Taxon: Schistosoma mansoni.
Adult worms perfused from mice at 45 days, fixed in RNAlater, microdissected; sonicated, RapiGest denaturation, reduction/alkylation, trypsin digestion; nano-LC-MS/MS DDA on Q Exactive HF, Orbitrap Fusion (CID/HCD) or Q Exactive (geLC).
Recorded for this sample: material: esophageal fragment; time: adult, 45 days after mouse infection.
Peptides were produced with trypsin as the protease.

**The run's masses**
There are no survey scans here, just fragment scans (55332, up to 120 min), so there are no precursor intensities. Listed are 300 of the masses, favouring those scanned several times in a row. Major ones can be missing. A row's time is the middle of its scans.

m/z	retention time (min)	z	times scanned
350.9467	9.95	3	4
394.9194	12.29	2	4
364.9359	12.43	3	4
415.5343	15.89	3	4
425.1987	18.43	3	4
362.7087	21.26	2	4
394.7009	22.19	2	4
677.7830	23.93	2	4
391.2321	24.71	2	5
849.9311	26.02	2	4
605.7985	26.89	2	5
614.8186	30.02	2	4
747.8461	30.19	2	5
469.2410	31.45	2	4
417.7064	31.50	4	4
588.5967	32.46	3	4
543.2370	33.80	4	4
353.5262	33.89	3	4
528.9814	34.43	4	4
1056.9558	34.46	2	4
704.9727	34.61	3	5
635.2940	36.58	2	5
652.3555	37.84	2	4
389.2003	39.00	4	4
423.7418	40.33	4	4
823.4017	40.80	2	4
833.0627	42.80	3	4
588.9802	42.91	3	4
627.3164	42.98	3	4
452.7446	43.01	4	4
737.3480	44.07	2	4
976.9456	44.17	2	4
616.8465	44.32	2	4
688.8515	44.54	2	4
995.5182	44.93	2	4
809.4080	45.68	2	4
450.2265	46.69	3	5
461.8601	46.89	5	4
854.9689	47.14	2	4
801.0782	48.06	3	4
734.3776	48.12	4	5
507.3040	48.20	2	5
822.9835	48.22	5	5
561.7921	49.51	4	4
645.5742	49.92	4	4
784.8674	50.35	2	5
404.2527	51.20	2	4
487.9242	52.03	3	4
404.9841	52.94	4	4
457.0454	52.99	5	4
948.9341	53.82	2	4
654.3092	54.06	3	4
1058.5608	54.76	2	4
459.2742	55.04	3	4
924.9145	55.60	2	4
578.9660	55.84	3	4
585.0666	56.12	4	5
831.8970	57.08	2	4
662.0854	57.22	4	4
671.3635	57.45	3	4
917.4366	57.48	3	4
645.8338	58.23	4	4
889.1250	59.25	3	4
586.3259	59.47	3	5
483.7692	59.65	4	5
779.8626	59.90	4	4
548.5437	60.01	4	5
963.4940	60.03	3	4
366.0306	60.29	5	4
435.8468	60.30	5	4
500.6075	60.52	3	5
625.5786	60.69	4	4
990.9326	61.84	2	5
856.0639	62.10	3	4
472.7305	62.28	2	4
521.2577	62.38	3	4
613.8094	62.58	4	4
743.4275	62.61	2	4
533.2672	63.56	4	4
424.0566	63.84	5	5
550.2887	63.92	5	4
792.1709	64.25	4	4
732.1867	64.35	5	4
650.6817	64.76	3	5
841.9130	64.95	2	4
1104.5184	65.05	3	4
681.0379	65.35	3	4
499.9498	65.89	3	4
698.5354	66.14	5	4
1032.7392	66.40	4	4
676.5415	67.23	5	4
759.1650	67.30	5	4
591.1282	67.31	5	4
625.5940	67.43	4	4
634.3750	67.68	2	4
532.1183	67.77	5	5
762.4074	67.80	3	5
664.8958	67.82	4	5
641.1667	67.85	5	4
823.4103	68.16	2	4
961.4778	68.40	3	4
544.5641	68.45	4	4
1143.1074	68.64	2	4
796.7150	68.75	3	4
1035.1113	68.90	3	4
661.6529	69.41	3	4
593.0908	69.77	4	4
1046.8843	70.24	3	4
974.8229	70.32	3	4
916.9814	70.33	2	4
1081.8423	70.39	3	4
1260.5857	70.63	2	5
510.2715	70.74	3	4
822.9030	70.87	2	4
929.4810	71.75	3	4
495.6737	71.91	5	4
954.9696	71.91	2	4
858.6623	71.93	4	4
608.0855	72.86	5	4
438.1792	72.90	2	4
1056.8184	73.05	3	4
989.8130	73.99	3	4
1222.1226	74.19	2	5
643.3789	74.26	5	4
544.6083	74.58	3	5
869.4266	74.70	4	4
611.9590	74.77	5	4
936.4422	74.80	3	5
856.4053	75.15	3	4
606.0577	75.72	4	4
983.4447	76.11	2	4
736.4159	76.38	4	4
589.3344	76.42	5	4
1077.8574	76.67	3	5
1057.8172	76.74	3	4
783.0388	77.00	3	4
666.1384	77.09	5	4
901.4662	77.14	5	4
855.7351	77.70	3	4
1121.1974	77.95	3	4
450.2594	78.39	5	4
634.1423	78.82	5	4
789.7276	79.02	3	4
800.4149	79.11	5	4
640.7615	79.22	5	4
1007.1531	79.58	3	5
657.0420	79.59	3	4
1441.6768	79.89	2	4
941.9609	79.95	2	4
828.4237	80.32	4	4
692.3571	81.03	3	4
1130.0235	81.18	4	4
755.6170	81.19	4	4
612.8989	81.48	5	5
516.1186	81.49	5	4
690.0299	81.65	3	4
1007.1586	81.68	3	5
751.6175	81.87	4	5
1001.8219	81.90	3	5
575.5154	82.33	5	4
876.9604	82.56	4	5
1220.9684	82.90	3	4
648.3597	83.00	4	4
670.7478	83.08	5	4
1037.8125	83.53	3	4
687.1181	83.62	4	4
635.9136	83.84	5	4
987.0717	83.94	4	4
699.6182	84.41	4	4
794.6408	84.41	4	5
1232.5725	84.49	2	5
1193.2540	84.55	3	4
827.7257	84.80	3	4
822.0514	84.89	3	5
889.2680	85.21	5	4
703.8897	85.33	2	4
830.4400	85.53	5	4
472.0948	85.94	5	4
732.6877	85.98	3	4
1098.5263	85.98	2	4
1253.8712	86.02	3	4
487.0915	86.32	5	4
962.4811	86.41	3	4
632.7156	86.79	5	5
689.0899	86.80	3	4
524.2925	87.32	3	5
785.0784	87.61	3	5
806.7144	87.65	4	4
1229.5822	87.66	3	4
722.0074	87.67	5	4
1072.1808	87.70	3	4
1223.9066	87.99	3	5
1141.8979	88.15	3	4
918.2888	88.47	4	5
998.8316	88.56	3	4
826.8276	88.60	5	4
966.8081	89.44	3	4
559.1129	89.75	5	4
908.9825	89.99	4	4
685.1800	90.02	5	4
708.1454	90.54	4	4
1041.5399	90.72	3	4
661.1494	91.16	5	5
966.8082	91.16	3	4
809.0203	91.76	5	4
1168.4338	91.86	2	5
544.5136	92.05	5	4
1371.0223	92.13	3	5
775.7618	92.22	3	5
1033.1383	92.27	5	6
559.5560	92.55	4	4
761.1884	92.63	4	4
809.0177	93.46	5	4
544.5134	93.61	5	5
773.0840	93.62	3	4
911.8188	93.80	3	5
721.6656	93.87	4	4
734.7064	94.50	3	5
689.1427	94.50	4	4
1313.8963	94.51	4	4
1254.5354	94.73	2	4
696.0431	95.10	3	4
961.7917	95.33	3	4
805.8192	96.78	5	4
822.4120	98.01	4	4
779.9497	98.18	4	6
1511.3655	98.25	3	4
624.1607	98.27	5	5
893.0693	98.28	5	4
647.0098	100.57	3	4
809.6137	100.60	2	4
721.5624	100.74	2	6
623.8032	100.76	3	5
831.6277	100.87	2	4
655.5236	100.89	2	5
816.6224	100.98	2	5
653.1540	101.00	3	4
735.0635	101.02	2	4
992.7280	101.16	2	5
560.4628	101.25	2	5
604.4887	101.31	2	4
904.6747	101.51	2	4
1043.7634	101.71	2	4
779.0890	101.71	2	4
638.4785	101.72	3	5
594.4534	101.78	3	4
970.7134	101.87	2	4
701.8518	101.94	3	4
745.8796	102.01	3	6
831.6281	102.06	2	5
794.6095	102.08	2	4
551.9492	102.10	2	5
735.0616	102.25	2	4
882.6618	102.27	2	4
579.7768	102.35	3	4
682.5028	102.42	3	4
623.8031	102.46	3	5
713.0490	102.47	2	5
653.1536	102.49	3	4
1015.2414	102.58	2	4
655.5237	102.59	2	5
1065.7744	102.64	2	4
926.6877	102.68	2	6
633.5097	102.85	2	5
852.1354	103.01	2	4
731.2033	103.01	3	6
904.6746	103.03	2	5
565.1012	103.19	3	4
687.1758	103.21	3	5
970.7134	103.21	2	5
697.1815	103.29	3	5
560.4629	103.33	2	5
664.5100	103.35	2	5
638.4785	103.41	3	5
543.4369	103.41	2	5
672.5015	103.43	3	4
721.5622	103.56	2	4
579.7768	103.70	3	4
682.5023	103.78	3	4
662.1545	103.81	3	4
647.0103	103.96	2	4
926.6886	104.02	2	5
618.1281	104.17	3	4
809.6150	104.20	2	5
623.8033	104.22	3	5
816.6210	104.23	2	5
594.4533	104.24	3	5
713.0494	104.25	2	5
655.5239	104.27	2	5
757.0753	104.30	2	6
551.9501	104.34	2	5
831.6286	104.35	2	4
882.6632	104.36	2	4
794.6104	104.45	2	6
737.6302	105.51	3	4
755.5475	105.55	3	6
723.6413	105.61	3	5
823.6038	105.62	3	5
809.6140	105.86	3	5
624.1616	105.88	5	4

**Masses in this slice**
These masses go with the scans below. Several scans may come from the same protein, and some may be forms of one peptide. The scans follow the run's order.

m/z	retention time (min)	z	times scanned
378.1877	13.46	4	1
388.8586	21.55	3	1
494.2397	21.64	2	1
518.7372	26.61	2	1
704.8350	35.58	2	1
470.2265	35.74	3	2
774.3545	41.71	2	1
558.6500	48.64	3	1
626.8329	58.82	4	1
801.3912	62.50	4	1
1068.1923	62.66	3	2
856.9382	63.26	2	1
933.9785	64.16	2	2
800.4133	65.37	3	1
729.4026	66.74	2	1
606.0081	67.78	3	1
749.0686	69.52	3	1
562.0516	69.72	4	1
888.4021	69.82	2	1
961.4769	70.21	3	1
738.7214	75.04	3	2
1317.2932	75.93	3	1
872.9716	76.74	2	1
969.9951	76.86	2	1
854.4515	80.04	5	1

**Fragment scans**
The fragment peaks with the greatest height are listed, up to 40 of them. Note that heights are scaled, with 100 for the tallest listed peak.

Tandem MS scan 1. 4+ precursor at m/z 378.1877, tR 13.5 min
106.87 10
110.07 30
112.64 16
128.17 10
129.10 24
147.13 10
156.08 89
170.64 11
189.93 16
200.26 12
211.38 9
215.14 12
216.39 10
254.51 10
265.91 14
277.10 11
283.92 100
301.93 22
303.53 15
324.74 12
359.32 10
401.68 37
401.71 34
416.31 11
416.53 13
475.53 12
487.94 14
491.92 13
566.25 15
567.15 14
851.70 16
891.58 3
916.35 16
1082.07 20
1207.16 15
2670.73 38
Peak labels: no ion series assigned
Plausible peptides: not identified

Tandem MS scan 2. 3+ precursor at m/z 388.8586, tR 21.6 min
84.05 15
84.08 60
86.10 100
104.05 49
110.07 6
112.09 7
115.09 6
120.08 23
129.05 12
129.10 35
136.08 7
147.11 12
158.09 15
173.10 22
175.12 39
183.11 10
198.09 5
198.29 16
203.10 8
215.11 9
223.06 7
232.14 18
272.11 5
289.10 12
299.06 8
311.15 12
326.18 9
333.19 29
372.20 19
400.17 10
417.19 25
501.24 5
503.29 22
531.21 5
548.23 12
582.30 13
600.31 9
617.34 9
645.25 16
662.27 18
Peak labels: imm. L/I 86.10, imm. K-NH3 84.08, imm. M 104.05, y(1) 175.12, y(3) 333.19, b(3) 417.19, y(5) 503.29, y(4)-H2O 372.20, b(5) 662.27, y(2) 232.14, b(5)-NH3 645.25, y(1)-NH3 158.09, imm. Q-NH3 84.05, int(C(cam)Q) 289.10, b(4) 548.23, b(3)-NH3 400.17, y(2)-NH3 215.11, y(6)-NH3 600.31, y(6) 617.34, imm. R-NH3 112.09, b(4)-NH3 531.21, b(2)-NH3 272.11
Plausible peptides:
1. KC(cam)QMNLGTGR 99%

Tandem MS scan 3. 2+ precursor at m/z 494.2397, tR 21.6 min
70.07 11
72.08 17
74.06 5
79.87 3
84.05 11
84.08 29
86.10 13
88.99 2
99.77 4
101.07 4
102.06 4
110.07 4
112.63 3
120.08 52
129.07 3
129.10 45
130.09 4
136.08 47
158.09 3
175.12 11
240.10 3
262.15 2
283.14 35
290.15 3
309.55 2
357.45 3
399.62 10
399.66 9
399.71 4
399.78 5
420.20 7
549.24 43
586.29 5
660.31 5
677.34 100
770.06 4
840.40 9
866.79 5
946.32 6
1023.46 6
Peak labels: y(5) 677.34, imm. F 120.08, imm. Y 136.08, y(4) 549.24, a(2) 283.14, imm. K-NH3 84.08, y(1) 175.12, imm. E-H2O 84.05, y(6) 840.40, y(3) 420.20, y(5)-NH3 660.31, imm. E 102.06, y(1)-NH3 158.09
Plausible peptides:
1. FYKENMR 99%

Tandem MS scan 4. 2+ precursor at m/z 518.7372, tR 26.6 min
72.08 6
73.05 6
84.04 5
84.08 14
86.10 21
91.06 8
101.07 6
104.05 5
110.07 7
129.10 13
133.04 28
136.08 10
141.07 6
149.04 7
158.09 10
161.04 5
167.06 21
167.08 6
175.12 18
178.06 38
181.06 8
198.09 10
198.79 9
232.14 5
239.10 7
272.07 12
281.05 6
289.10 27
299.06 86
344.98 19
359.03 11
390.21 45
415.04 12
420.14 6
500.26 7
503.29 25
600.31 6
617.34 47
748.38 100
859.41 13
Relative to scan 2, this peptide measures about 128.09 Da lighter. Shared peaks include scan 2's y(1), y(2), y(5) and y(6). Moved by the same mass: that scan's b(3) to 289.10 (b(2) here), b(4) to 420.14 (b(3) here).
Peak labels: y(7) 748.38, y(6) 617.34, y(4) 390.21, a(1) 133.04, b(2) 289.10, y(5) 503.29, imm. L/I 86.10, y(1) 175.12, y(8)-NH3 859.41, b(2)-NH3 272.07, y(1)-NH3 158.09, y(6)-NH3 600.31, imm. Q 101.07, b(3) 420.14, imm. Q-NH3 84.04, y(2) 232.14, imm. M 104.05
Plausible peptides:
1. C(cam)QMNLGTGR 99%

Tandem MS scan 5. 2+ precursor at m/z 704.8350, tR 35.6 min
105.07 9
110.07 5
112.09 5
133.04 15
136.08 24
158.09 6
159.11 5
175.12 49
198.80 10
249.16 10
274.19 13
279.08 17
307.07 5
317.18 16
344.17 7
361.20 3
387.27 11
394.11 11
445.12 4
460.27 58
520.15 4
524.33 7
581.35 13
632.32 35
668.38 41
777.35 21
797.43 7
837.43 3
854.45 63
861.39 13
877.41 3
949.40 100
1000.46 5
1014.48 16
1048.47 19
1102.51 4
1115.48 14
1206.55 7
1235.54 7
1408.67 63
Peak labels: b(8) 949.40, p 1408.67, y(3) 460.27, y(1) 175.12, y(5) 632.32, imm. Y 136.08, b(6) 777.35, b(9) 1048.47, y(9)-NH3 1115.48, y(7) 861.39, a(2) 249.16, y(2)-NH3 344.17, y(1)-NH3 158.09, imm. R-NH3 112.09, y(8)-NH3 1000.46, y(2) 361.20
Plausible peptides:
1. LYDRNDGDVWR 99%

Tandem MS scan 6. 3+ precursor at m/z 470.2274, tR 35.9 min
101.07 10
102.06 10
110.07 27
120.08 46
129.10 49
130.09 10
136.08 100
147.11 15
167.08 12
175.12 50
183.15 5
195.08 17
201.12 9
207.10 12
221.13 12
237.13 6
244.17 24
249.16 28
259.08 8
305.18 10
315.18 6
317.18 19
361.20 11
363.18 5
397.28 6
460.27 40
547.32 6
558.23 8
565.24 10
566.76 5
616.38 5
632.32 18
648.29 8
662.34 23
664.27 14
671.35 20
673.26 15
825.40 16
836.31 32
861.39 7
The same neutral mass as scan 5, in a different charge state and at about the same time. Recurring here: that scan's y(1), y(2), y(3), y(5) and y(7).
Peak labels: imm. Y 136.08, y(1) 175.12, y(3) 460.27, a(2) 249.16, y(5) 632.32, y(2) 361.20, y(7) 861.39, y(9)^2 566.76
Plausible peptides:
1. LYDRNDGDVWR 99%

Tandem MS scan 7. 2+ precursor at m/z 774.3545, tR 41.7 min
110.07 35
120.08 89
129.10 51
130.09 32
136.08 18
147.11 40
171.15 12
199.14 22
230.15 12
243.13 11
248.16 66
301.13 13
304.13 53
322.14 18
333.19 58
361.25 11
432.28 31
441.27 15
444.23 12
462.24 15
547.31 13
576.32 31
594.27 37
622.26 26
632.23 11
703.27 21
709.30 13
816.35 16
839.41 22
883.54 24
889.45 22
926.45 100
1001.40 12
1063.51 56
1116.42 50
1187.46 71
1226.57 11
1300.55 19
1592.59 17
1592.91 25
Peak labels: y(8) 926.45, imm. F 120.08, b(10) 1187.46, y(2) 248.16, y(9) 1063.51, b(3)-H2O 304.13, y(1)-H2O 129.10, b(9) 1116.42, y(1) 147.11, a(5) 594.27, imm. H 110.07, y(1)-NH3 130.09, y(4) 432.28, b(5) 622.26, y(7) 839.41, b(11) 1300.55, b(3) 322.14, imm. Y 136.08, b(6) 709.30, int(YH) 301.13, y(5) 547.31, b(8) 1001.40, y(2)-H2O 230.15, y(3) 361.25, y(10) 1226.57
Plausible peptides:
1. SSFYHSYEDALTK 99%

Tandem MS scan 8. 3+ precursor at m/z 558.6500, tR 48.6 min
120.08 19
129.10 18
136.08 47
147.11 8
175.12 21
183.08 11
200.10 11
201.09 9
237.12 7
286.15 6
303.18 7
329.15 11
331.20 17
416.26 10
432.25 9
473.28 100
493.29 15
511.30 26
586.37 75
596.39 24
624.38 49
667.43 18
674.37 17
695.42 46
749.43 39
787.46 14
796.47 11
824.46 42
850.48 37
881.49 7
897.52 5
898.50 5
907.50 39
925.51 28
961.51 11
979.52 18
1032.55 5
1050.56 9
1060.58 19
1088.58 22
Peak labels: y(4) 473.28, y(5) 586.37, b(6) 624.38, imm. Y 136.08, b(7) 695.42, b(8) 824.46, y(6) 749.43, b(9)-H2O 907.50, y(7) 850.48, b(9) 925.51, b(5) 511.30, a(6) 596.39, b(10) 1088.58, y(1) 175.12, a(10) 1060.58, y(8) 979.52, a(7) 667.43, b(5)-H2O 493.29, y(8)-H2O 961.51, a(8) 796.47, int(AE-H2O) 183.08, y(3) 416.26, y(9) 1050.56, int(AE) 201.09, y(2) 303.18, y(2)-NH3 286.15, a(9) 897.52, y(9)-H2O 1032.55
Plausible peptides:
1. RVGPTLAETYIGIQR 99%

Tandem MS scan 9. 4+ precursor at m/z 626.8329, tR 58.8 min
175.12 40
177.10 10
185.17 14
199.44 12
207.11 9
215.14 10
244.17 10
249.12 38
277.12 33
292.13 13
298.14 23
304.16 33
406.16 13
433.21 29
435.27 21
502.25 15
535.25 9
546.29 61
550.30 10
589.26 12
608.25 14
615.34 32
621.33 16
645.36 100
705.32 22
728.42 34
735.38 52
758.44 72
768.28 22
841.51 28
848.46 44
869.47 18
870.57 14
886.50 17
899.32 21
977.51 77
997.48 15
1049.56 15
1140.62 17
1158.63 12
Peak labels: y(5) 645.36, y(6) 758.44, y(4) 546.29, y(1) 175.12, b(6) 728.42, y(2) 304.16, b(5) 615.34, y(3) 433.21, b(7) 841.51, int(PAE) 298.14, y(7)-NH3 869.47, y(7) 886.50, b(10)-H2O 1140.62, b(4) 502.25, y(8) 1049.56, int(YQ) 292.13, int(PAEYQ) 589.26, b(10) 1158.63
Plausible peptides:
1. IHHNILLSETPAEYQIVIEER 99%
Apparently also in the isolation window: FEELNADLFR (2+), giving b(2) 277.12, b(3) 406.16, y(3) 435.27, y(4) 550.30, y(5) 621.33, y(6) 735.38, y(7) 848.46, y(8) 977.51

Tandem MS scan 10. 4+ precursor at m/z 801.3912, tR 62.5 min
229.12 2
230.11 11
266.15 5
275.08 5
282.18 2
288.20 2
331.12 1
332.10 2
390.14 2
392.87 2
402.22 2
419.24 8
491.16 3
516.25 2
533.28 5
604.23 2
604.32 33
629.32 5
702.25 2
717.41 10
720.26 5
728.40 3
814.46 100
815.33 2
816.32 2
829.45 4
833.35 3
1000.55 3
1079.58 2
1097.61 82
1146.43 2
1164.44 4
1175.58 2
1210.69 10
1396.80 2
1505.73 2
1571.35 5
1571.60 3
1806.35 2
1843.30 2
Peak labels: y(7) 814.46, y(10) 1097.61, y(5) 604.32, b(2) 230.11, y(6) 717.41, y(11) 1210.69, y(3) 419.24, b(6) 720.26, y(4) 533.28, int(C(cam)N) 275.08, b(10) 1164.44, b(7) 833.35, int(C(cam)NTD) 491.16, b(7)-NH3 816.32, b(3) 390.14, b(7)-H2O 815.33, y(3)-NH3 402.22, b(6)-H2O 702.25, int(PIA) 282.18, y(4)-NH3 516.25, b(28)-H2O^2 1505.73, int(C(cam)NG) 332.10, b(10)-H2O 1146.43, int(DL) 229.12, int(NTD) 331.12
Plausible peptides:
1. TQC(cam)NTDLC(cam)NGLTVDNTGKIPSVPIANPFR 90%

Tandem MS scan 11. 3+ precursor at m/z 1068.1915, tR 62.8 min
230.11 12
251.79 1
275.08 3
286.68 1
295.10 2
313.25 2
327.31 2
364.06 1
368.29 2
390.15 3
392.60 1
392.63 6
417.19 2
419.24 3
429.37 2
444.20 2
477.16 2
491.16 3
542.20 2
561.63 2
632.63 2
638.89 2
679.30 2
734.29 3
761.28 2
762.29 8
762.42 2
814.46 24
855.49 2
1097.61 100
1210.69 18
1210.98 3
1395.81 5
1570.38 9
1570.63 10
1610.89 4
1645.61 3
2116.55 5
The same neutral mass as scan 10, in a different charge state and at about the same time. Recurring here: that scan's b(2), b(3), y(3), y(7), y(10) and y(11).
Peak labels: y(10) 1097.61, y(7) 814.46, y(11) 1210.69, b(2) 230.11, y(13) 1395.81, y(15) 1610.89, b(3) 390.15, int(C(cam)NTD) 491.16, y(3) 419.24, int(C(cam)N) 275.08
Plausible peptides:
1. TQC(cam)NTDLC(cam)NGLTVDNTGKIPSVPIANPFR 90%

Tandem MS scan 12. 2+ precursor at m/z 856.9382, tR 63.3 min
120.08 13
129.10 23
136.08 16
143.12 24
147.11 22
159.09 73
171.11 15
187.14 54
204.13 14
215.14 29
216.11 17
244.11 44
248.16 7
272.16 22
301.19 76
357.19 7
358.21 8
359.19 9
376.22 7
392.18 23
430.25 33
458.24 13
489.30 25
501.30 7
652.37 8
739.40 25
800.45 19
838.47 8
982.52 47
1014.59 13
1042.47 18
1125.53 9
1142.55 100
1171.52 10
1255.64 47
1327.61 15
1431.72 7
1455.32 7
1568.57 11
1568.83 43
Peak labels: y(10) 1142.55, imm. W 159.09, a(2) 187.14, y(11) 1255.64, y(9) 982.52, int(GW) 244.11, a(4) 430.25, b(2) 215.14, y(6) 739.40, y(4) 489.30, int(LG-CO) 143.12, y(1)-H2O 129.10, y(1) 147.11, b(3) 272.16, int(GW-CO) 216.11, imm. Y 136.08, int(LG) 171.11, b(4) 458.24, y(10)-NH3 1125.53, y(3)-NH3 359.19, y(7) 838.47, y(5) 652.37, y(3)-H2O 358.21, y(2) 248.16, y(3) 376.22, int(LGW) 357.19
Plausible peptides:
1. TLGWIC(cam)GSVSYLQTK 99%

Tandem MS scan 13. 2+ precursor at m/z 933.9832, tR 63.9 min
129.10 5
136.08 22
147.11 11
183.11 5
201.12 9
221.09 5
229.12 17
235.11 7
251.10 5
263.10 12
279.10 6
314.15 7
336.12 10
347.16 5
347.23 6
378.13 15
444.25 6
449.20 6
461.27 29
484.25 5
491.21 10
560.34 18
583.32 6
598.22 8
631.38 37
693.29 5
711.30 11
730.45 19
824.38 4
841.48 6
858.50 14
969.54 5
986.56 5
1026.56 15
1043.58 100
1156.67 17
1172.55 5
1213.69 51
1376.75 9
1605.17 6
Peak labels: y(10) 1043.58, y(12) 1213.69, y(6) 631.38, y(4) 461.27, imm. Y 136.08, y(7) 730.45, y(5) 560.34, y(11) 1156.67, b(2) 229.12, y(10)-NH3 1026.56, int(DFD) 378.13, y(8) 858.50, int(DF) 263.10, b(6) 711.30, y(1) 147.11, int(DYG) 336.12, b(4) 491.21, a(2) 201.12, y(13) 1376.75, int(DF-CO) 235.11, int(GQQ) 314.15, y(3) 347.23, y(8)-NH3 841.48, y(4)-NH3 444.25, int(DY) 279.10, int(DYGI) 449.20, y(1)-H2O 129.10, y(9) 986.56, int(DY-CO) 251.10, b(6)-H2O 693.29, int(YG) 221.09, y(9)-NH3 969.54, b(7) 824.38
Plausible peptides:
1. LDFDYGIGQQVAVNSLK 99%

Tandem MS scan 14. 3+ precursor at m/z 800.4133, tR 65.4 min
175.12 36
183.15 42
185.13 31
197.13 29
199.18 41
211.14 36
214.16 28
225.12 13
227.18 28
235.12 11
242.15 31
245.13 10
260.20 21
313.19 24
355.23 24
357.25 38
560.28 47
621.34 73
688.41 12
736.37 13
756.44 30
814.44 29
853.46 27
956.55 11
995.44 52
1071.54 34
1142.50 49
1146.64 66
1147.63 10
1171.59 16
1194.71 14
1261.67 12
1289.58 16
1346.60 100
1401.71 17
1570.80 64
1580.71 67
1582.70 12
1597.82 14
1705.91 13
Peak labels: y(12) 1346.60, y(5) 621.34, y(14) 1580.71, y(9) 995.44, y(10) 1142.50, int(IP-CO) 183.15, a(2) 199.18, int(IP) 211.14, y(1) 175.12, int(LQ) 242.15, int(LQ-CO) 214.16, b(2) 227.18, b(3) 355.23, y(11) 1289.58, y(6) 736.37, b(6)-H2O 688.41, int(PH) 235.12
Plausible peptides:
1. LLQLHTIPHGFFGSDDGFIER 99%

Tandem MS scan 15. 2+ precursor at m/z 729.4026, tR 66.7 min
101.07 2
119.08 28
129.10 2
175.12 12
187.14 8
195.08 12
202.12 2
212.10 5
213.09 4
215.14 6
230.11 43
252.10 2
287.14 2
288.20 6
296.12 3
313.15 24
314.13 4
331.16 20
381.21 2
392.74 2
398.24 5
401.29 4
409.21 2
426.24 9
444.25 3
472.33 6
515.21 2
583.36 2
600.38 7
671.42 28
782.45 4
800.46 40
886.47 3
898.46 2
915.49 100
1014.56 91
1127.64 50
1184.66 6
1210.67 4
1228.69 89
Peak labels: y(8) 915.49, y(9) 1014.56, y(11) 1228.69, y(10) 1127.64, b(2) 230.11, y(7) 800.46, y(6) 671.42, b(3)-H2O 313.15, b(3) 331.16, y(1) 175.12, b(4)-H2O 426.24, int(TL-CO) 187.14, y(5) 600.38, y(4) 472.33, int(TL) 215.14, y(2) 288.20, b(2)-H2O 212.10, b(2)-NH3 213.09, y(7)-H2O 782.45, b(3)-NH3 314.13, y(3) 401.29, y(11)-H2O 1210.67, b(4) 444.25, imm. Q 101.07, a(2) 202.12, y(8)-NH3 898.46, y(5)-NH3 583.36
Plausible peptides:
1. TQTLVDEAQALLR 99%

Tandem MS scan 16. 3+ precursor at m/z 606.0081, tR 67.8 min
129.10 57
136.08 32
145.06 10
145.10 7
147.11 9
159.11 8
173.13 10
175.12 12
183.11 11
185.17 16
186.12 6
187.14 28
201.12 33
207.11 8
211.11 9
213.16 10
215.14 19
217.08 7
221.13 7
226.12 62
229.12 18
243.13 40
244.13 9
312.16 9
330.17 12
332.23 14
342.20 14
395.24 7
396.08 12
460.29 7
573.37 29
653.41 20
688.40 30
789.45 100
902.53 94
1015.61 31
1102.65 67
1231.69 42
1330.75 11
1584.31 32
Peak labels: y(7) 789.45, y(8) 902.53, y(10) 1102.65, b(3)-H2O 226.12, y(1)-H2O 129.10, y(11) 1231.69, int(LE) 243.13, int(SL) 201.12, y(9) 1015.61, y(6) 688.40, y(5) 573.37, int(LT-CO) 187.14, int(LT) 215.14, int(EV) 229.12, int(VL-CO) 185.17, int(VLE) 342.20, y(3) 332.23, int(ESL) 330.17, y(12) 1330.75, int(SL-H2O) 183.11, int(SL-CO) 173.13, b(2) 145.06, int(VL) 213.16, int(EV-H2O) 211.11, y(1) 147.11, b(3) 244.13, int(ESL-H2O) 312.16, int(ES) 217.08, y(4) 460.29, int(GK) 186.12
Plausible peptides:
1. GSVLEVESLLTDLQGKK 99%

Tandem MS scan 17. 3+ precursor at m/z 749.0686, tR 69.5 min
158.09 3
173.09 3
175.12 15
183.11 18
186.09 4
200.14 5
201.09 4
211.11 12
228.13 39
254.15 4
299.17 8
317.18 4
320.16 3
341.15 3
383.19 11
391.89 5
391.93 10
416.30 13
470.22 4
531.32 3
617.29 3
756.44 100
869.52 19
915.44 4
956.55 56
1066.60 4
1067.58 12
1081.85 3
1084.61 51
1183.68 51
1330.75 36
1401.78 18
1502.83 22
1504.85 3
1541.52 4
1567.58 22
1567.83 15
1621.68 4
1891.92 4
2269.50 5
Peak labels: y(6) 756.44, y(8) 956.55, y(10) 1183.68, y(9) 1084.61, b(2) 228.13, y(11) 1330.75, y(13) 1502.83, y(7) 869.52, y(12) 1401.78, y(1) 175.12, y(3) 416.30, b(2)-NH3 211.11, y(9)-NH3 1067.58, b(3) 299.17, a(2) 200.14, y(9)-H2O 1066.60, int(NA) 186.09, int(AE) 201.09, b(9) 915.44, int(TAF) 320.16, y(1)-NH3 158.09, int(TA) 173.09, int(PQD) 341.15, y(4) 531.32
Plausible peptides:
1. LNAESDLTAFVQSLPQDIKR 99%

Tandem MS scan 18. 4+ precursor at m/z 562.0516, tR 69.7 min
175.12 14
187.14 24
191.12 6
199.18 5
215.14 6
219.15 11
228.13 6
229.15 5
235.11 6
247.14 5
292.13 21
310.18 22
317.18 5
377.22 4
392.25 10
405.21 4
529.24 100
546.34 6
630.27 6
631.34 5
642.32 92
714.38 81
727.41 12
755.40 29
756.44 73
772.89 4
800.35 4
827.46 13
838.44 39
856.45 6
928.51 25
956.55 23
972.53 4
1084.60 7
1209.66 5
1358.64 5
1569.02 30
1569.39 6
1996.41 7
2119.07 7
The same neutral mass as scan 17, in a different charge state and at about the same time. The peaks in common include that scan's b(2), y(1), y(6), y(8) and y(9).
Peak labels: y(6) 756.44, y(8) 956.55, y(1) 175.12, y(9) 1084.60, b(6) 630.27, b(2) 228.13
Plausible peptides:
1. LNAESDLTAFVQSLPQDIKR 90%
Apparently also in the isolation window: REGADLLTIGYAIYK (3+), giving y(2) 310.18, b(5) 529.24, b(6) 642.32, y(6) 714.38, b(7) 755.40, y(7) 827.46, b(8) 856.45, y(8) 928.51

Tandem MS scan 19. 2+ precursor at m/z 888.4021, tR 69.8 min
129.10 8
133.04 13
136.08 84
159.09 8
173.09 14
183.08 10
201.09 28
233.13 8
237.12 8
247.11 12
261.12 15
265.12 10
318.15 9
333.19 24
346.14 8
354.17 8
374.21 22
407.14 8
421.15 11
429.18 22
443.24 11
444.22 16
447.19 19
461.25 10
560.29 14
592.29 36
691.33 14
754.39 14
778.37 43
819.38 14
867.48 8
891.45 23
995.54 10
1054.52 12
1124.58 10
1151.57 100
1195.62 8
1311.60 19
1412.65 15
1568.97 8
Peak labels: y(8) 1151.57, imm. Y 136.08, y(5) 778.37, y(4) 592.29, b(2) 201.09, y(2) 333.19, y(6) 891.45, int(PYL) 374.21, b(4)-H2O 447.19, y(9) 1311.60, y(3)-NH3 444.22, int(PY) 261.12, y(10) 1412.65, int(PYLWMQ) 819.38, a(2) 173.09, int(PYLW) 560.29, int(PYLWM) 691.33, imm. C(cam) 133.04, y(7) 1054.52, int(YT-H2O) 247.11, y(3)-H2O 443.24, int(C(cam)PY) 421.15, y(3) 461.25, int(YT) 265.12, b(2)-H2O 183.08, b(3)-H2O 346.14, int(PY-CO) 233.13, int(YT-CO) 237.12, y(1)-H2O 129.10, imm. W 159.09
Plausible peptides:
1. EAYTC(cam)PYLWMQWK 99%

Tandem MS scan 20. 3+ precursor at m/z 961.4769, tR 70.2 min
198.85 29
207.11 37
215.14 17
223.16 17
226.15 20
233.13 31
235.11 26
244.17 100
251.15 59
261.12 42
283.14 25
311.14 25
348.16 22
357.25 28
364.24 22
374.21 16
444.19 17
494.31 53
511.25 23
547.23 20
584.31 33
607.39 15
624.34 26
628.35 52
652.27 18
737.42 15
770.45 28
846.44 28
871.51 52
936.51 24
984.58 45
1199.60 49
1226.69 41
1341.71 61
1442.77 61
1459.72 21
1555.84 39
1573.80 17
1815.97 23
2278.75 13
Peak labels: y(2) 244.17, y(11) 1341.71, y(12) 1442.77, int(IH) 251.15, y(4) 494.31, y(7) 871.51, y(8) 984.58, int(PY) 261.12, y(10) 1226.69, y(13) 1555.84, a(2) 207.11, int(PY-CO) 233.13, y(3) 357.25, y(6) 770.45, b(2) 235.11, int(YF-CO) 283.14, int(YF) 311.14, y(15) 1815.97, int(IHL) 364.24, int(YSP) 348.16, y(2)-H2O 226.15, b(6)-H2O 652.27, int(IH-CO) 223.16, int(LT) 215.14, int(PYL) 374.21, y(5) 607.39
Plausible peptides:
1. FSGNTYFYSPYLTDNQLTYIHLPK 99%

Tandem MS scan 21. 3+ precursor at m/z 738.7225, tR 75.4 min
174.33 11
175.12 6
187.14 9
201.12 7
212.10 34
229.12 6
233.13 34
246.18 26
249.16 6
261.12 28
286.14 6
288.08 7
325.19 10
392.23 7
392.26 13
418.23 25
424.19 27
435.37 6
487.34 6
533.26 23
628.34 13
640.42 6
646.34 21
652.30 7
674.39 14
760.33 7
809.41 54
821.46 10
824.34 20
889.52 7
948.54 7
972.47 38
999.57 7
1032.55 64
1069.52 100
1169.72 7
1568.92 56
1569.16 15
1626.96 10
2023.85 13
Peak labels: y(9) 1069.52, b(9) 1032.55, y(7) 809.41, y(8) 972.47, int(PY-CO) 233.13, int(PN) 212.10, int(PY) 261.12, int(PYY) 424.19, y(2) 246.18, y(4) 418.23, y(5) 533.26, y(6) 646.34, b(6) 674.39, int(PNL) 325.19, b(7) 821.46, int(LD-CO) 201.12, int(DGD) 288.08, int(PYYID) 652.30, int(GLD) 286.14, int(LD) 229.12
Plausible peptides:
1. FKLGLDFPNLPYYIDGDVK 99%

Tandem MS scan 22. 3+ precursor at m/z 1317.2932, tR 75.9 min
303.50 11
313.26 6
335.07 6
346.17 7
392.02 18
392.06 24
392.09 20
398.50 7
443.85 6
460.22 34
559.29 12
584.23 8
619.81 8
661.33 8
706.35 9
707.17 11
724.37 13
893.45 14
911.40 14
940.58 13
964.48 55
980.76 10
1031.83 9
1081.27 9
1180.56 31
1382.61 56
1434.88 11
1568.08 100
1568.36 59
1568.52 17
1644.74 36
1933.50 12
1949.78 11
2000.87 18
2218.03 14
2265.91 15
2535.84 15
Peak labels: y(14) 1382.61, y(10) 964.48, y(16) 1644.74, b(4)-H2O 460.22, y(12) 1180.56, y(9) 893.45, b(6) 724.37, b(5)-H2O 559.29, b(6)-H2O 706.35, int(PQQDD) 584.23
Plausible peptides:
1. NVYTVFVPQQDDDIVSKEIDYVSDTDAVGTMVSSGR 60%

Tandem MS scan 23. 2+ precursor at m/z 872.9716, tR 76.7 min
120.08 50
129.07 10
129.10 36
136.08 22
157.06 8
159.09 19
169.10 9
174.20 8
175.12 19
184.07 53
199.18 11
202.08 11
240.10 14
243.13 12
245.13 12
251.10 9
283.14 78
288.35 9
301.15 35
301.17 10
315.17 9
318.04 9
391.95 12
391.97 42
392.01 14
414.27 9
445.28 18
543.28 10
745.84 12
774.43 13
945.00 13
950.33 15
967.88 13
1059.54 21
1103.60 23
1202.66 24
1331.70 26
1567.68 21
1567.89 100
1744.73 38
Peak labels: b(3)-H2O 283.14, b(2)-H2O 184.07, y(1)-H2O 129.10, b(3) 301.15, y(12) 1331.70, y(11) 1202.66, y(10) 1103.60, y(4) 445.28, y(7) 774.43, b(2) 202.08, b(5) 543.28, y(3)-NH3 315.17
Plausible peptides:
1. (cam)-GSVLEVESLLTDLQGK 35%

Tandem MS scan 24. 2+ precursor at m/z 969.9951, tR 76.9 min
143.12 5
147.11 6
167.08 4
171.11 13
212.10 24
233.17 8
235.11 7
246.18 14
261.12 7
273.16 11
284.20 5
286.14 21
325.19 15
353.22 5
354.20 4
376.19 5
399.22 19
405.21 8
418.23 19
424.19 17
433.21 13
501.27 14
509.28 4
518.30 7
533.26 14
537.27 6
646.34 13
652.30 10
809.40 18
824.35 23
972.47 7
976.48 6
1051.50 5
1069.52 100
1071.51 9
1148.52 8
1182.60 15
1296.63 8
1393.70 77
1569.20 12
Relative to scan 21, this peptide measures about 275.17 Da lighter. The peaks in common include that scan's y(2), y(4), y(5), y(6), y(7), y(8) and y(9). Shifted by that mass: that scan's b(6) to 399.22 (b(4) here).
Peak labels: y(9) 1069.52, y(12) 1393.70, int(PN) 212.10, int(GLD) 286.14, y(4) 418.23, b(4) 399.22, y(7) 809.40, int(PYY) 424.19, int(PNL) 325.19, y(10) 1182.60, y(5) 533.26, y(2) 246.18, y(6) 646.34, int(GLDF) 433.21, b(2) 171.11, int(PYYID) 652.30, int(PY) 261.12, y(8) 972.47, int(LPYY) 537.27, y(1) 147.11, b(3) 284.20, int(LDF) 376.19, y(9)-H2O 1051.50, a(2) 143.12
Plausible peptides:
1. LGLDFPNLPYYIDGDVK 99%

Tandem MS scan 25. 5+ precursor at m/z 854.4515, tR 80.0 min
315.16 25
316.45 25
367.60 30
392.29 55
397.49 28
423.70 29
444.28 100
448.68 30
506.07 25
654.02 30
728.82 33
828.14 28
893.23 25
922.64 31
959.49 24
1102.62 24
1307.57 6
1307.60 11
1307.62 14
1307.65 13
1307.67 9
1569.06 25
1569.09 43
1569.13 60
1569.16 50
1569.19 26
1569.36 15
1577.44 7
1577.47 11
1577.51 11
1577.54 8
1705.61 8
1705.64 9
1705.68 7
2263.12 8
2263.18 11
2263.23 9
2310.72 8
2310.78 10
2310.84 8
Peak labels: no ion series assigned
Plausible peptides: none found

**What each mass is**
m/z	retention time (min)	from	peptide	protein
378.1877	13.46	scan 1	unlabelled	-
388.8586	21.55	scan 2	KC(cam)QMNLGTGR	Transforming growth factor-beta-induced protein ig-h3 (A0A3Q0KT37)
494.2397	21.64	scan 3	FYKENMR	Transforming growth factor-beta-induced protein ig-h3 (A0A3Q0KT37)
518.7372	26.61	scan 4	C(cam)QMNLGTGR	Transforming growth factor-beta-induced protein ig-h3 (A0A3Q0KT37)
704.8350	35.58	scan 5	LYDRNDGDVWR	Smp_102070
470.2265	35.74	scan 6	LYDRNDGDVWR	Smp_102070
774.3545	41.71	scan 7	SSFYHSYEDALTK	Dolichyl-diphosphooligosaccharide--protein glycosyltransferase subunit 1 (A0A3Q0KK07)
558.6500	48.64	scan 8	RVGPTLAETYIGIQR	Transforming growth factor-beta-induced protein ig-h3 (A0A3Q0KT37)
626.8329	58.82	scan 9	IHHNILLSETPAEYQIVIEER	Dolichyl-diphosphooligosaccharide--protein glycosyltransferase subunit 1 (A0A3Q0KK07)
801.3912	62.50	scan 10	TQC(cam)NTDLC(cam)NGLTVDNTGKIPSVPIANPFR	Sm29
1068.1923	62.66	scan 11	TQC(cam)NTDLC(cam)NGLTVDNTGKIPSVPIANPFR	Sm29
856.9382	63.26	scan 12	TLGWIC(cam)GSVSYLQTK	Transforming growth factor-beta-induced protein ig-h3 (A0A3Q0KT37)
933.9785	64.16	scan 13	LDFDYGIGQQVAVNSLK	Dolichyl-diphosphooligosaccharide--protein glycosyltransferase subunit 1 (A0A3Q0KK07)
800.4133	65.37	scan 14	LLQLHTIPHGFFGSDDGFIER	Transforming growth factor-beta-induced protein ig-h3 (A0A3Q0KT37)
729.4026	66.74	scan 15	TQTLVDEAQALLR	Dolichyl-diphosphooligosaccharide--protein glycosyltransferase subunit 1 (A0A3Q0KK07)
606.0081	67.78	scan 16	GSVLEVESLLTDLQGKK	Transforming growth factor-beta-induced protein ig-h3 (A0A3Q0KT37)
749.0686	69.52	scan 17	LNAESDLTAFVQSLPQDIKR	Transforming growth factor-beta-induced protein ig-h3 (A0A3Q0KT37)
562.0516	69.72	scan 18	LNAESDLTAFVQSLPQDIKR	Transforming growth factor-beta-induced protein ig-h3 (A0A3Q0KT37)
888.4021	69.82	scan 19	EAYTC(cam)PYLWMQWK	Transforming growth factor-beta-induced protein ig-h3 (A0A3Q0KT37)
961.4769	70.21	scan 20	FSGNTYFYSPYLTDNQLTYIHLPK	Dolichyl-diphosphooligosaccharide--protein glycosyltransferase subunit 1 (A0A3Q0KK07)
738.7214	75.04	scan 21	FKLGLDFPNLPYYIDGDVK	Smp_102070
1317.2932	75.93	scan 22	NVYTVFVPQQDDDIVSKEIDYVSDTDAVGTMVSSGR (uncertain)	Transforming growth factor-beta-induced protein ig-h3 (A0A3Q0KT37), if the peptide is right
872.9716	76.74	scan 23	(cam)-GSVLEVESLLTDLQGK (only a guess)	Transforming growth factor-beta-induced protein ig-h3 (A0A3Q0KT37), if the peptide is right
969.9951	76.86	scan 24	LGLDFPNLPYYIDGDVK	Smp_102070
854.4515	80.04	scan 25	unlabelled	-

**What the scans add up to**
- Scans 2, 3, 4, 8, 12, 14, 16, 17, 18 and 19: 9 peptides of Transforming growth factor-beta-induced protein ig-h3 (A0A3Q0KT37). These scans cover residues 28-40, 44-58, 228-247, 305-319, 388-397, 413-419 and 576-613 of its 667 residues. Scans 22 and 23 may belong here too.
- Scans 5, 6, 21 and 24: 3 peptides of Glutathione S-transferase class-mu 26 kDa isozyme (Smp_102070, P35661). These scans cover residues 32-42 and 46-64 of its 195 residues.
- Scans 7, 9, 13, 15 and 20: 5 peptides of Dolichyl-diphosphooligosaccharide--protein glycosyltransferase subunit 1 (A0A3Q0KK07). These scans cover residues 33-53, 127-150, 236-252, 446-458 and 461-473 of its 578 residues.